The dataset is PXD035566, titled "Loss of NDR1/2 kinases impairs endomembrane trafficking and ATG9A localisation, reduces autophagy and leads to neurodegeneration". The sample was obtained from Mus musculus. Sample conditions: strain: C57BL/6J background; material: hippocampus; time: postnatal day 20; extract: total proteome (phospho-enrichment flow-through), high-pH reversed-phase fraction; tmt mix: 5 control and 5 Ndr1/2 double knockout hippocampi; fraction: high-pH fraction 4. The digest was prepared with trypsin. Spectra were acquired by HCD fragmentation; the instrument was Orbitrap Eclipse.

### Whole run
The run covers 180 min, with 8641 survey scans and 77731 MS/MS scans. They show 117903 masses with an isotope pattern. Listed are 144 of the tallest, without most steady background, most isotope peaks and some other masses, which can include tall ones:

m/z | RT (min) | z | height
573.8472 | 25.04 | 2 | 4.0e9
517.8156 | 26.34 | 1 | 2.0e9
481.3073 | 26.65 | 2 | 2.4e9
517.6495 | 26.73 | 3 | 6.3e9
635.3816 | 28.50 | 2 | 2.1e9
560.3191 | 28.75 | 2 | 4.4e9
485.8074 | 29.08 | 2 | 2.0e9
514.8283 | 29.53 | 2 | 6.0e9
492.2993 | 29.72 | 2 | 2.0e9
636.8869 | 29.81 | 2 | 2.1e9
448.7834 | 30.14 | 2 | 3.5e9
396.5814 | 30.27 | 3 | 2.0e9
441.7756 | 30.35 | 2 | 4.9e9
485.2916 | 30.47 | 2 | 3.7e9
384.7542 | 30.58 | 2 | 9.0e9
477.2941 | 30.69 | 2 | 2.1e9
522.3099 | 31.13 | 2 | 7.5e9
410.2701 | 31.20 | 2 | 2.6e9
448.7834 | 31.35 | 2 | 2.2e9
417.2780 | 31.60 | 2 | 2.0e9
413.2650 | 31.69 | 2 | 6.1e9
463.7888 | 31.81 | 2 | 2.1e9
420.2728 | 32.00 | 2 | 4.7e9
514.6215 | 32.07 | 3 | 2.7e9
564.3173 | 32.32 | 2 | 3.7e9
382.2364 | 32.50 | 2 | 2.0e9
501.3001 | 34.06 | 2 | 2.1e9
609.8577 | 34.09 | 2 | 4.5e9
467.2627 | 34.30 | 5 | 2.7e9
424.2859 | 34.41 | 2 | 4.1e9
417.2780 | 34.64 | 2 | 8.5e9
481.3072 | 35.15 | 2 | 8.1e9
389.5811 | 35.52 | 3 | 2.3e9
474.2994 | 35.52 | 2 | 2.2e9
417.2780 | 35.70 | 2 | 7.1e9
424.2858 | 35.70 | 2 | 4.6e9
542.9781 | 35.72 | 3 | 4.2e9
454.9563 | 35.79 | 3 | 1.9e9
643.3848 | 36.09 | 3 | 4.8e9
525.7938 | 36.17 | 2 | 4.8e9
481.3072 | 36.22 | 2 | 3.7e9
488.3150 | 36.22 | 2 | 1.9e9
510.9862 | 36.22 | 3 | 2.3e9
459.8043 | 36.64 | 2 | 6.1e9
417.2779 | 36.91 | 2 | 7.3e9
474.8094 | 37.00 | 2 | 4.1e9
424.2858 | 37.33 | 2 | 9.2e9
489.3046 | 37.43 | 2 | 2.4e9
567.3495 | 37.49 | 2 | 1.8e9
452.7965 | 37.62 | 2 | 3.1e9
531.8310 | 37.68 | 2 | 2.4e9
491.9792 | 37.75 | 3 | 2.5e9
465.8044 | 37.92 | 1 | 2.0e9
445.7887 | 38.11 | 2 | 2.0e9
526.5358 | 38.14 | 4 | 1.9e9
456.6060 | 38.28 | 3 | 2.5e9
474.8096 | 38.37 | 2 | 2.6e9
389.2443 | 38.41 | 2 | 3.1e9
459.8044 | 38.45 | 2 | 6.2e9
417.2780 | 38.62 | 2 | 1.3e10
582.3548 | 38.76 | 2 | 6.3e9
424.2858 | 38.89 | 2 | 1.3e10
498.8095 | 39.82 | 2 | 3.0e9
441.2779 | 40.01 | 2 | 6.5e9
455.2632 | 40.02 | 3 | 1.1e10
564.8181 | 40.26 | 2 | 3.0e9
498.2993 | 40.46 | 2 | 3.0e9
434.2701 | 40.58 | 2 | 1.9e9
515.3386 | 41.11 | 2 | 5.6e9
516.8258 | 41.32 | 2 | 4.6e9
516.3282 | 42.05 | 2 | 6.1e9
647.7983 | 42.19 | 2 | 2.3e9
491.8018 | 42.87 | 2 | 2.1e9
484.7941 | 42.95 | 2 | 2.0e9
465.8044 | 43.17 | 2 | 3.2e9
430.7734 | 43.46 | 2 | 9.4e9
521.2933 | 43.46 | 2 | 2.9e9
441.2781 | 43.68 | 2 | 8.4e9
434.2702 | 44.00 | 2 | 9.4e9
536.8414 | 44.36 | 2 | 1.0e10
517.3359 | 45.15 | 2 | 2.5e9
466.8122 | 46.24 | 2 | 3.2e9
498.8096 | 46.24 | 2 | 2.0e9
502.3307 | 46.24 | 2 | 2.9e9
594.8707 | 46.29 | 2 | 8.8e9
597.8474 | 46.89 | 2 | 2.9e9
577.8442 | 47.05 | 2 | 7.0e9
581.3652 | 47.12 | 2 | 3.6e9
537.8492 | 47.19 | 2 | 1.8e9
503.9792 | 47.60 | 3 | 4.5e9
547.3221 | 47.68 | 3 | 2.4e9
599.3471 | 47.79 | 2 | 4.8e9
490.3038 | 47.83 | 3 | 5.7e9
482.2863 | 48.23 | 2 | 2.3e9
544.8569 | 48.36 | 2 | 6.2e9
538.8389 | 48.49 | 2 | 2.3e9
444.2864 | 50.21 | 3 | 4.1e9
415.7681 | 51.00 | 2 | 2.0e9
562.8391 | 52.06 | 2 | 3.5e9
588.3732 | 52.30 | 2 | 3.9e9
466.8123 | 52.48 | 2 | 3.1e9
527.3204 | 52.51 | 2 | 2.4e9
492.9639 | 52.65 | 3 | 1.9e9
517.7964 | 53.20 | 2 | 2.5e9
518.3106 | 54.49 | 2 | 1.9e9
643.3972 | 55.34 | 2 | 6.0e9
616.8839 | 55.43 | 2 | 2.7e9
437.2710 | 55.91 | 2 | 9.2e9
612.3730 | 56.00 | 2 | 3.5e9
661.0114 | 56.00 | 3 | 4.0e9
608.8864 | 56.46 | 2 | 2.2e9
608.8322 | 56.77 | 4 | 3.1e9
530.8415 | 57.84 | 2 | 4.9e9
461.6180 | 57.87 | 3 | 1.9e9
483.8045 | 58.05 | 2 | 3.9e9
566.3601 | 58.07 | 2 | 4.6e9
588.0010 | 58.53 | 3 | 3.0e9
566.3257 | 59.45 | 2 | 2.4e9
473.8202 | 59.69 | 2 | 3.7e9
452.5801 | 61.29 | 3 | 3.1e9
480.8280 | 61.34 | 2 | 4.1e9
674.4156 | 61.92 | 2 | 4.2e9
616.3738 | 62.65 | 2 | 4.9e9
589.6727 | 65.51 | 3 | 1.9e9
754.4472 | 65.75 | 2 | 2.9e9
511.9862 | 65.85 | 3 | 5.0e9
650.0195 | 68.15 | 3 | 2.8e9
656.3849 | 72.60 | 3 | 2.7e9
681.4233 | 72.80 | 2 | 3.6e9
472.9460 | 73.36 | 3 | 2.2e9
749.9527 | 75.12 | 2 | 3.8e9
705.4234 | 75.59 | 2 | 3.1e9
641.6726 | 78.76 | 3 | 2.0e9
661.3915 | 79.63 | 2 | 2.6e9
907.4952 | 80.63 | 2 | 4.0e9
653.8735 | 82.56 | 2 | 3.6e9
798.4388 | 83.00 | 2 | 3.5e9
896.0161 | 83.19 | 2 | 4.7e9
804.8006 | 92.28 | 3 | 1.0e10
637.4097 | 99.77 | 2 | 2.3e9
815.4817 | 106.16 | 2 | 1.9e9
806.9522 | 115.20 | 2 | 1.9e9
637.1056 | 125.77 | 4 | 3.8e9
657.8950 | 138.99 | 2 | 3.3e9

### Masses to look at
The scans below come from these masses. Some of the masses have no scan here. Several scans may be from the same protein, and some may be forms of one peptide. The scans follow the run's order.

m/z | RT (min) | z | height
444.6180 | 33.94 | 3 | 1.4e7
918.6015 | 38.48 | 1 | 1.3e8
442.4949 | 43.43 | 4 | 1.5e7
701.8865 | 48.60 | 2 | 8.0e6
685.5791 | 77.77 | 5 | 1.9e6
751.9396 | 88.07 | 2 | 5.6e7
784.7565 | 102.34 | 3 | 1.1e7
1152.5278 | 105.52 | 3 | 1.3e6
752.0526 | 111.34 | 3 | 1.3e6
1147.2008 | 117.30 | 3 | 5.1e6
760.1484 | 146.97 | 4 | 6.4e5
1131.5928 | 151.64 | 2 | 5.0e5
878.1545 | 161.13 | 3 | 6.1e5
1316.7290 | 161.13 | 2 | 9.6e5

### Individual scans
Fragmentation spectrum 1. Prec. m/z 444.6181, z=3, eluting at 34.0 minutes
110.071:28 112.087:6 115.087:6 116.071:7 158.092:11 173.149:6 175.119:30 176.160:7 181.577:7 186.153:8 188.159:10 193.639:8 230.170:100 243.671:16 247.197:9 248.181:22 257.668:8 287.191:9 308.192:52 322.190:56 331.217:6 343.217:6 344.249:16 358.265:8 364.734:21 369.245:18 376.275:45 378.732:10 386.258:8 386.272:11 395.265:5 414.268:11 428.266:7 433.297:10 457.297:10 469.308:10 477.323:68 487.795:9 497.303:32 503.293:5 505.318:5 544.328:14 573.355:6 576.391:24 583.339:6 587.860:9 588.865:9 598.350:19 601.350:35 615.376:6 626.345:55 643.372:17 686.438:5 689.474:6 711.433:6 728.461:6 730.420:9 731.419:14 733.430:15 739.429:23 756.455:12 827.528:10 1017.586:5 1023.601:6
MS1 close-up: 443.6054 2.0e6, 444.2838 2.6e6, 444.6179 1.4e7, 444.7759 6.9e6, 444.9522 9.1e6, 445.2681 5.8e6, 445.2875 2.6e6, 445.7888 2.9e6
Interpretation: (+229.16)-RQELVTK(+229.16)
ID confidence: 0.99
From: Dolichyl-diphosphooligosaccharide--protein glycosyltransferase subunit 1 (Rpn1, Q91YQ5)
Fragment ions:
112.087 → immonium R-NH3
193.639 → b1++
230.170 → whole tag
257.668 → b2++
322.190 → b3++
358.265 → y1-H2O+
376.275 → y1+
378.732 → b4++
386.272 → b1+
428.266 → b5++
477.323 → y2+
497.303 → b2-NH3+
576.391 → y3+
615.376 → a3+
626.345 → b3-NH3+
643.372 → b3+
689.474 → y4+
728.461 → a4+
739.429 → b4-NH3+
756.455 → b4+

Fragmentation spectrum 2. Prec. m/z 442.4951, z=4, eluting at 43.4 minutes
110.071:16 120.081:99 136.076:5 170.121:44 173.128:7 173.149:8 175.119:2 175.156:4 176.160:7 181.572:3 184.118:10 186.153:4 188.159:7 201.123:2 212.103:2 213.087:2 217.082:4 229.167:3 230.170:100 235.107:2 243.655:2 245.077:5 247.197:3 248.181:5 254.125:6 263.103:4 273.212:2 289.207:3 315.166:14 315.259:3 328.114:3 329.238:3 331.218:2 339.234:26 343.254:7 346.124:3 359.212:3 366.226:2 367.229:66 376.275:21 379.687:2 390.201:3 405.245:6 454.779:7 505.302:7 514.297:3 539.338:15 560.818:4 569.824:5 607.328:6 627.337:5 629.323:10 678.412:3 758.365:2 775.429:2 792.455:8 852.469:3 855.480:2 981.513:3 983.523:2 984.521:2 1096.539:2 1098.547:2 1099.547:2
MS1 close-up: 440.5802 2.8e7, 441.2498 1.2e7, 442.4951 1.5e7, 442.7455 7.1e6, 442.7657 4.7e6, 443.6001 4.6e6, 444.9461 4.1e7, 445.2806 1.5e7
Interpretation: (+229.16)-HFDETVNRYK(+229.16)
ID confidence: 0.99
From: Dolichyl-diphosphooligosaccharide--protein glycosyltransferase subunit 1 (Rpn1, Q91YQ5)
Fragment ions:
110.071 → immonium H
120.081 → immonium F
136.076 → immonium Y
173.128 → internal TV-CO
184.118 → b1++
201.123 → internal TV
217.082 → internal DE-CO
230.170 → whole tag
235.107 → internal FD-CO
245.077 → internal DE
263.103 → internal FD
315.166 → b3++
328.114 → internal DET-H2O
339.234 → a1+
346.124 → internal DET
367.229 → b1+
376.275 → y1+
379.687 → b4++
405.245 → y4++
454.779 → y5++
505.302 → y6++
514.297 → b2+
539.338 → y2+
560.818 → y7-H2O++
569.824 → y7++
627.337 → y8++
629.323 → b3+
678.412 → y3-NH3+
758.365 → b4+
792.455 → y4-NH3+

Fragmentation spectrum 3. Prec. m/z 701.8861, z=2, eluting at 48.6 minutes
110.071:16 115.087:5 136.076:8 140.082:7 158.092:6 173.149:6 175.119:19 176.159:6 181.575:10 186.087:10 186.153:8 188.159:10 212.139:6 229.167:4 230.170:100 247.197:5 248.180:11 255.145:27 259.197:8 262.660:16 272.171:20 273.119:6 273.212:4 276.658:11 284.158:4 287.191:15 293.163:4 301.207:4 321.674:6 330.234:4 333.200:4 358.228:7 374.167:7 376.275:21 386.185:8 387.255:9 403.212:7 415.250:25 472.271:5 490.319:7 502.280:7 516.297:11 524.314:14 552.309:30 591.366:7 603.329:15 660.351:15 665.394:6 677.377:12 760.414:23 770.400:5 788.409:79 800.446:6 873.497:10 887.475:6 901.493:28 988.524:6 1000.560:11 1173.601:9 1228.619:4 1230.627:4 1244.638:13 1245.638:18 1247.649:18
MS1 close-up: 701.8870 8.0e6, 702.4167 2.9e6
Interpretation: (+229.16)-GQTSGQIVMPR
ID confidence: 0.99
From: Inosine triphosphate pyrophosphatase (Itpa, Q9D892)
Fragment ions:
158.092 → y1-NH3+
175.119 → y1+
186.087 → internal GQ
230.170 → whole tag
255.145 → y2-NH3+
259.197 → a1+
272.171 → y2+
273.119 → internal SGQ
287.191 → b1+
374.167 → internal QTSG
386.185 → y3-NH3+
387.255 → a2+
403.212 → y3+
415.250 → b2+
502.280 → y4+
516.297 → b3+
603.329 → b4+
660.351 → b5+
760.414 → a6+
770.400 → b6-H2O+
788.409 → b6+
800.446 → y7+
873.497 → a7+
887.475 → y8+
901.493 → b7+
988.524 → y9+
1000.560 → b8+

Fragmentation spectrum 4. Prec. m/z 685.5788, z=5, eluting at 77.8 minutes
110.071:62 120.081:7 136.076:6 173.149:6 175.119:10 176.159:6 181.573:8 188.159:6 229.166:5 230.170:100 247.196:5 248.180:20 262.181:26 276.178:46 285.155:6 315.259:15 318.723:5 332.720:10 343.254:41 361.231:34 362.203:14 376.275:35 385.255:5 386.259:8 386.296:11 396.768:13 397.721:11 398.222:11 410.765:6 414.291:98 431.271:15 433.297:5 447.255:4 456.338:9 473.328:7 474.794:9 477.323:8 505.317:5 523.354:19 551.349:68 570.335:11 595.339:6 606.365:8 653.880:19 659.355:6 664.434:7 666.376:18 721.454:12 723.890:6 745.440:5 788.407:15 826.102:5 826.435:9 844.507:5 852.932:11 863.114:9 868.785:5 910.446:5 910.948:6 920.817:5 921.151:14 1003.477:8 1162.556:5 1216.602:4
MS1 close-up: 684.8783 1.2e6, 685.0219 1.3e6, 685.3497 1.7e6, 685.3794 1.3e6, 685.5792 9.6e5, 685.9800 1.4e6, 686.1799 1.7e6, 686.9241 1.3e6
Interpretation: (+229.16)-LAHLGVQIK(+229.16)GEDEEDNNLEVRETK(+229.16)
ID confidence: 0.99
From: Dolichyl-diphosphooligosaccharide--protein glycosyltransferase subunit 1 (Rpn1, Q91YQ5)
Fragment ions:
110.071 → immonium H
230.170 → whole tag
276.178 → b3++
285.155 → internal GVQ
315.259 → a1+
332.720 → b4++
343.254 → b1+
361.231 → b5++
376.275 → y1+
386.296 → a2+
410.765 → b6++
414.291 → b2+
431.271 → y5++
474.794 → b7++
477.323 → y2+
523.354 → a3+
551.349 → b3+
606.365 → y3+
659.355 → internal K(+229.16)GED
664.434 → b4+
666.376 → y9++
721.454 → b5+
723.890 → y10++
745.440 → y4-NH3+
788.407 → y11++
826.102 → y17+++
826.435 → y17+++ iso1
844.507 → y5-NH3+
852.932 → y12++
868.785 → y18+++
910.446 → y13++
910.948 → y13++ iso1
920.817 → y20+++
921.151 → y20+++ iso1
1003.477 → y15++

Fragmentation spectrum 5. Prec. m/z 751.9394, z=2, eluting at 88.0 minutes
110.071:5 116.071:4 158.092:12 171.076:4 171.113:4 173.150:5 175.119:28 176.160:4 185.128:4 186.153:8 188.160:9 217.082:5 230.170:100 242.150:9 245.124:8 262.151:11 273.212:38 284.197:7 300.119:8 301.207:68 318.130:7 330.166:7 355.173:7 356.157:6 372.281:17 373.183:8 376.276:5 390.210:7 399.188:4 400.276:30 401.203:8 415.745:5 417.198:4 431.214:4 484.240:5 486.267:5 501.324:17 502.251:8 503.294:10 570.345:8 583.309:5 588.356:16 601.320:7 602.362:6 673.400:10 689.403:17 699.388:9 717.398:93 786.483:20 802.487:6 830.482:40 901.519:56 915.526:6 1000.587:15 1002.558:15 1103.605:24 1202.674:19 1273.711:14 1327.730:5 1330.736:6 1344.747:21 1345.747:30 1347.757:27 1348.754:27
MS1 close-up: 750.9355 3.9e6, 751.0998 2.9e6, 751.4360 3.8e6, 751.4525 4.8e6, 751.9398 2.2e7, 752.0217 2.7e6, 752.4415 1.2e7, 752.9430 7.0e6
Interpretation: (+229.16)-AVTSEIAVLQSR
ID confidence: 0.99
From: Dolichyl-diphosphooligosaccharide--protein glycosyltransferase subunit 1 (Rpn1, Q91YQ5)
Fragment ions:
158.092 → y1-NH3+
171.113 → internal AV
175.119 → y1+
185.128 → internal IA
217.082 → internal SE
230.170 → whole tag
242.150 → internal LQ
245.124 → y2-NH3+
262.151 → y2+
273.212 → a1+
284.197 → internal IAV
300.119 → internal TSE-H2O
301.207 → b1+
318.130 → internal TSE
330.166 → internal SEI
372.281 → a2+
373.183 → y3-NH3+
390.210 → y3+
400.276 → b2+
401.203 → internal SEIA
417.198 → internal VTSE
431.214 → internal TSEI
486.267 → y4-NH3+
501.324 → b3+
503.294 → y4+
570.345 → b4-H2O+
588.356 → b4+
602.362 → y5+
673.400 → y6+
689.403 → a5+
699.388 → b5-H2O+
717.398 → b5+
786.483 → y7+
802.487 → a6+
830.482 → b6+
901.519 → b7+
915.526 → y8+
1000.587 → b8+
1002.558 → y9+
1103.605 → y10+
1202.674 → y11+

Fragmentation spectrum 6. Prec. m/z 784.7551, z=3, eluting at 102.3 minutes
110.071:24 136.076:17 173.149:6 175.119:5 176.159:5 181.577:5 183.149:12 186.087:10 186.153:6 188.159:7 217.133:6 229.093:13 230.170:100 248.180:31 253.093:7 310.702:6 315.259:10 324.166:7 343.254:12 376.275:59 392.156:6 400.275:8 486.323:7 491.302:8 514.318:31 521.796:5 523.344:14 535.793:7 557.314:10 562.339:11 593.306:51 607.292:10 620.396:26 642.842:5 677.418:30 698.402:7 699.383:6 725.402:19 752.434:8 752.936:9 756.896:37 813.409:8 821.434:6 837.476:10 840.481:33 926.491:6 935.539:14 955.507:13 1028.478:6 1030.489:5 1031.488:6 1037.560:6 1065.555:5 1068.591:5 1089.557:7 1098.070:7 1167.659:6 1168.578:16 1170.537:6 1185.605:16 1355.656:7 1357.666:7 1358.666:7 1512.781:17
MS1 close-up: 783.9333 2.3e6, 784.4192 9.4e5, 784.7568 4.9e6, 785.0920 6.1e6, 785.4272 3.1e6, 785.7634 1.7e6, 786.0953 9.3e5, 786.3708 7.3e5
Interpretation: (+229.16)-LGNPSRSEDVLDYGPFK(+229.16)
ID confidence: 0.99
From: Dolichyl-diphosphooligosaccharide--protein glycosyltransferase subunit 1 (Rpn1, Q91YQ5)
Fragment ions:
136.076 → immonium Y
230.170 → whole tag
310.702 → y3++
315.259 → a1+
343.254 → b1+
376.275 → y1+
400.275 → b2+
486.323 → a3+
514.318 → b3+
523.344 → y2+
535.793 → b8++
593.306 → b9++
620.396 → y3+
642.842 → b10++
677.418 → y4+
698.402 → b5+
699.383 → b11++
756.896 → b12++
837.476 → b6-NH3+
840.481 → y5+
955.507 → y6+
1068.591 → y7+
1167.659 → y8+
1168.578 → b9-NH3+
1185.605 → b9+
1512.781 → b12+

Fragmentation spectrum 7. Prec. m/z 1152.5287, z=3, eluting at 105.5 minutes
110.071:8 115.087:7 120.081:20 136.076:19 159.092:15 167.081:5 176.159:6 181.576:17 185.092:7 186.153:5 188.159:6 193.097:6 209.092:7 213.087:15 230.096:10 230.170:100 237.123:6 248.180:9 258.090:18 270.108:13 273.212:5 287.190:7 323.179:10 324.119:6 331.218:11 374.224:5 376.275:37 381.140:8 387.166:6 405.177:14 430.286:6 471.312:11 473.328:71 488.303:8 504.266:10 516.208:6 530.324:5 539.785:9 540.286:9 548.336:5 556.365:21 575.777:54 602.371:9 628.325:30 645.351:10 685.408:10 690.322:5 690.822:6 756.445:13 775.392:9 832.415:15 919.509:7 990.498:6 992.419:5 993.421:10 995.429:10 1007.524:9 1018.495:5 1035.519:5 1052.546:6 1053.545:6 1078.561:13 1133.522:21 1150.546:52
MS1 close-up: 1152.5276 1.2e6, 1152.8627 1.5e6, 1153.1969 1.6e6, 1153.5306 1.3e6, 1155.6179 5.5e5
Interpretation: (+229.16)-GSRDFGWDPC(+57.02)FQPDGYEQTYAEM(+15.99)PK(+229.16)
ID confidence: 0.90
From: Inosine triphosphate pyrophosphatase (Itpa, Q9D892)
Fragment ions:
120.081 → immonium F
136.076 → immonium Y
159.092 → immonium W
185.092 → internal DP-CO
213.087 → internal DP
230.096 → internal PC(+57.02)-CO
230.170 → whole tag
258.090 → internal PC(+57.02)
270.108 → internal PDG
287.190 → b1+
323.179 → b4++
374.224 → b2+
376.275 → y1+
473.328 → y2+
530.324 → b3+
556.365 → y3-CH4SO+
575.777 → b8++
628.325 → b4-NH3+
645.351 → b4+
685.408 → y4-CH4SO+
756.445 → y5-CH4SO+
775.392 → b5-NH3+
832.415 → b6-NH3+
919.509 → y6-CH4SO+
1007.524 → a7+
1018.495 → b7-NH3+
1035.519 → b7+
1133.522 → b8-NH3+
1150.546 → b8+

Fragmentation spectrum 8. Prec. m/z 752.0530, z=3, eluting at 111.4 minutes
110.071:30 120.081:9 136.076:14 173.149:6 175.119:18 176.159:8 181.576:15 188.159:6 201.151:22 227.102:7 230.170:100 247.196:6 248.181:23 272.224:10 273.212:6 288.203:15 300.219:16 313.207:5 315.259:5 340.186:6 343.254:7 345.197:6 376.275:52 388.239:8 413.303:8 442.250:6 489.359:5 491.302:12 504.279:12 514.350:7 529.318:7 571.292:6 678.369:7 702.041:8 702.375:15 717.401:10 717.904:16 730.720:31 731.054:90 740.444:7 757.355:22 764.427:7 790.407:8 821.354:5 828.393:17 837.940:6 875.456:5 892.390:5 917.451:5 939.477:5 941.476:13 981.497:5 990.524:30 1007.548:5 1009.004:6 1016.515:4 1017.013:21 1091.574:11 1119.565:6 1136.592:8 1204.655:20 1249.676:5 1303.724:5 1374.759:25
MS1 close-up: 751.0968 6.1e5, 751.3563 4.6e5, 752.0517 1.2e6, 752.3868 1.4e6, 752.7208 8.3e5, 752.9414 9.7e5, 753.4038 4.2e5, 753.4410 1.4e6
Interpretation: (+229.16)-M(+15.99)EEADALIESLC(+57.02)RDK(+229.16)
ID confidence: 0.99
From: 26S proteasome non-ATPase regulatory subunit 1 (Psmd1, Q3TXS7)
Fragment ions:
230.170 → whole tag
376.275 → y1+
442.250 → b2-CH4SO+
491.302 → y2+
504.279 → y6++
571.292 → b3-CH4SO+
717.401 → y10++
717.904 → y10++ iso1
730.720 → precursor-CH4SO+++
757.355 → b5-CH4SO+
790.407 → y4-NH3+
821.354 → b5+
828.393 → b6-CH4SO+
892.390 → b6+
939.477 → y14++
941.476 → b7-CH4SO+
990.524 → y6-NH3+
1007.548 → y6+
1119.565 → y7-NH3+
1136.592 → y7+
1249.676 → y8+

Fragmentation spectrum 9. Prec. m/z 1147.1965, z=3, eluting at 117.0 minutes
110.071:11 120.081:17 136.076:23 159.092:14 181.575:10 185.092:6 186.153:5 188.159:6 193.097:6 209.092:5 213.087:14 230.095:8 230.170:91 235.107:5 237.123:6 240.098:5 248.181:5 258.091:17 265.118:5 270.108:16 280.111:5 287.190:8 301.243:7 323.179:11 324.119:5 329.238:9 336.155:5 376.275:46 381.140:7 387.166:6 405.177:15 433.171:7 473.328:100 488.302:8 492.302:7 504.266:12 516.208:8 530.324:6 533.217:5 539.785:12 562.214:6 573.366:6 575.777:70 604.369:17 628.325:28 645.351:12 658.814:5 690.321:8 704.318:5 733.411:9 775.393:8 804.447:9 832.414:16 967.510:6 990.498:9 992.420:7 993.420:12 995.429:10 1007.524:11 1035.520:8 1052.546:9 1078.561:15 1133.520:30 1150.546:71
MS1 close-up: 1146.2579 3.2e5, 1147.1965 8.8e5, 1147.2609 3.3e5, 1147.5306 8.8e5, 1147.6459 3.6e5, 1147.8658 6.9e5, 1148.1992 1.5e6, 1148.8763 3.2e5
Compared with scan 7, the neutral mass is about 16.00 Da lighter. Recurring here: that scan's b3+, b4+, b4++, b7+, b8+, b8++, y1+ and y2+.
Interpretation: (+229.16)-GSRDFGWDPC(+57.02)FQPDGYEQTYAEMPK(+229.16)
ID confidence: 0.99
From: Inosine triphosphate pyrophosphatase (Itpa, Q9D892)
Fragment ions:
120.081 → immonium F
136.076 → immonium Y
159.092 → immonium W
185.092 → internal DP-CO
213.087 → internal DP
230.095 → internal PC(+57.02)-CO
230.170 → whole tag
235.107 → internal YA
237.123 → internal TY-CO
258.091 → internal PC(+57.02)
265.118 → internal TY
270.108 → internal PDG
287.190 → b1+
323.179 → b4++
336.155 → internal TYA
376.275 → y1+
433.171 → internal PDGY
473.328 → y2+
530.324 → b3+
533.217 → internal PC(+57.02)FQ
562.214 → internal PDGYE
575.777 → b8++
604.369 → y3+
628.325 → b4-NH3+
645.351 → b4+
704.318 → b10++
733.411 → y4+
775.393 → b5-NH3+
804.447 → y5+
832.414 → b6-NH3+
967.510 → y6+
1007.524 → a7+
1035.520 → b7+
1133.520 → b8-NH3+
1150.546 → b8+

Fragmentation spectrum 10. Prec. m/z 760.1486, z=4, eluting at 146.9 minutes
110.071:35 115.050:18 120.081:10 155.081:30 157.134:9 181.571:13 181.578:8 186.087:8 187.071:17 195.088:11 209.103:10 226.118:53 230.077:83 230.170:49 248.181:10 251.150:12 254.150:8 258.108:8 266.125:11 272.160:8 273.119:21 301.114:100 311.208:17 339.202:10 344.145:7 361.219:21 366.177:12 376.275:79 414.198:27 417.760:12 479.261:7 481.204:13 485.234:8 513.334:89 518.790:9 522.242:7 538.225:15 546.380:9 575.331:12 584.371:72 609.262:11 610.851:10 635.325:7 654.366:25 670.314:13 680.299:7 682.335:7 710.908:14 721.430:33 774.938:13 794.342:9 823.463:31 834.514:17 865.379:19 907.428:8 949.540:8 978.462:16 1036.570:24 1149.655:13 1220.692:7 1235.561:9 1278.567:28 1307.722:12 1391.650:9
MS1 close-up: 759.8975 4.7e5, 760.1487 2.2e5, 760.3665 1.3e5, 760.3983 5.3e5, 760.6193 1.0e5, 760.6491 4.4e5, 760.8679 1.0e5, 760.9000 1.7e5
Interpretation: unassigned

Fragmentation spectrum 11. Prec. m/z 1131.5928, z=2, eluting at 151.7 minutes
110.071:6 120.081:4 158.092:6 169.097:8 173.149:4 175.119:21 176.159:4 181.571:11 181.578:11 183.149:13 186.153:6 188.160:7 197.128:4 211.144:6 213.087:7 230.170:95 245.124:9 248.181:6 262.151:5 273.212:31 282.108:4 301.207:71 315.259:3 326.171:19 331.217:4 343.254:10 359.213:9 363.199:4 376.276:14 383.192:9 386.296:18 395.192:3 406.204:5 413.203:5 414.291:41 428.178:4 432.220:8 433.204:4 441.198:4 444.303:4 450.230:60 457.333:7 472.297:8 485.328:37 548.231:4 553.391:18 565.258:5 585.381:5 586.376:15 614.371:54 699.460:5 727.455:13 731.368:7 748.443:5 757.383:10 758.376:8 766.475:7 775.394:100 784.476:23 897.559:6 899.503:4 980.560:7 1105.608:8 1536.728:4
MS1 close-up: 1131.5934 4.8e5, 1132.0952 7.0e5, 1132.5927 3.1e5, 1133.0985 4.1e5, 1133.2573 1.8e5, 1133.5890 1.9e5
Interpretation: unassigned

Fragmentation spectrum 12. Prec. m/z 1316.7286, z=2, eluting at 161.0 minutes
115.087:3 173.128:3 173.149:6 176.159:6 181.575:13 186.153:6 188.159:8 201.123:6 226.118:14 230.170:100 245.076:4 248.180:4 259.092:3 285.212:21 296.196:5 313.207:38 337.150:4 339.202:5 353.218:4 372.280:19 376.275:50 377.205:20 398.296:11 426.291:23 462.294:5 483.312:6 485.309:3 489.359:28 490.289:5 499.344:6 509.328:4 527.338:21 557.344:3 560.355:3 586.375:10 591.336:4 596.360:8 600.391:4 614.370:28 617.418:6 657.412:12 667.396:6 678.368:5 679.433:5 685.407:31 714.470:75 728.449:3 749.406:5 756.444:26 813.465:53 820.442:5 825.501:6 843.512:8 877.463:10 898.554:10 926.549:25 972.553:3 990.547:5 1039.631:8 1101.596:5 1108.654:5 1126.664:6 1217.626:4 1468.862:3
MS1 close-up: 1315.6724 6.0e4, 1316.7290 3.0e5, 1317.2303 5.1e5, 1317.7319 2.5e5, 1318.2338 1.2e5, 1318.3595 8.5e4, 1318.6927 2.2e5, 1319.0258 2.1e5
Interpretation: (+229.16)-M(+15.99)ITSAAGIISLLDEEEPQLK(+229.16)
ID confidence: 0.99
From: 26S proteasome non-ATPase regulatory subunit 1 (Psmd1, Q3TXS7)
Fragment ions:
230.170 → whole tag
339.202 → internal PQL
376.275 → y1+
377.205 → b1+
426.291 → b2-CH4SO+
462.294 → a2+
489.359 → y2+
490.289 → b2+
527.338 → b3-CH4SO+
591.336 → b3+
600.391 → y3-NH3+
614.370 → b4-CH4SO+
617.418 → y3+
678.368 → b4+
685.407 → b5-CH4SO+
714.470 → y4+
749.406 → b5+
756.444 → b6-CH4SO+
813.465 → b7-CH4SO+
820.442 → b6+
825.501 → y5-H2O+
843.512 → y5+
877.463 → b7+
926.549 → b8-CH4SO+
972.553 → y6+
990.547 → b8+
1039.631 → b9-CH4SO+
1101.596 → y7+
1126.664 → b10-CH4SO+

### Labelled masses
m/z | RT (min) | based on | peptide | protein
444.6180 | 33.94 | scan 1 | (+229.16)-RQELVTK(+229.16) | Rpn1
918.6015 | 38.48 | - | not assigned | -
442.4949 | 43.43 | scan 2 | (+229.16)-HFDETVNRYK(+229.16) | Rpn1
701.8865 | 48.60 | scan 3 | (+229.16)-GQTSGQIVMPR | Itpa
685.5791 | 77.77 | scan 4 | (+229.16)-LAHLGVQIK(+229.16)GEDEEDNNLEVRETK(+229.16) | Rpn1
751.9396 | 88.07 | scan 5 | (+229.16)-AVTSEIAVLQSR | Rpn1
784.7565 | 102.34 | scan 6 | (+229.16)-LGNPSRSEDVLDYGPFK(+229.16) | Rpn1
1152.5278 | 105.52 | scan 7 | (+229.16)-GSRDFGWDPC(+57.02)FQPDGYEQTYAEM(+15.99)PK(+229.16) | Itpa
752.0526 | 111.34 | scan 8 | (+229.16)-M(+15.99)EEADALIESLC(+57.02)RDK(+229.16) | Psmd1
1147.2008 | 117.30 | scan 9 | (+229.16)-GSRDFGWDPC(+57.02)FQPDGYEQTYAEMPK(+229.16) | Itpa
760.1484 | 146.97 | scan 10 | not assigned | -
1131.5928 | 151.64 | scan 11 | not assigned | -
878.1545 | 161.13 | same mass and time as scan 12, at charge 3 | (+229.16)-M(+15.99)ITSAAGIISLLDEEEPQLK(+229.16) | Psmd1
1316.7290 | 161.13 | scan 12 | (+229.16)-M(+15.99)ITSAAGIISLLDEEEPQLK(+229.16) | Psmd1

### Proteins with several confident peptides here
- Scans 1, 2, 4, 5 and 6: 5 peptides of Dolichyl-diphosphooligosaccharide--protein glycosyltransferase subunit 1 (Rpn1, Q91YQ5). These scans cover residues 82-105, 189-205, 496-505, 526-537 and 594-600 of its 608 residues.
- Scans 3, 7 and 9: 2 peptides of Inosine triphosphate pyrophosphatase (Itpa, Q9D892). These scans cover residues 134-169 of its 198 residues.
- Scans 8 and 12: 2 peptides of 26S proteasome non-ATPase regulatory subunit 1 (Psmd1, Q3TXS7). These scans cover residues 1-20 and 560-574 of its 953 residues.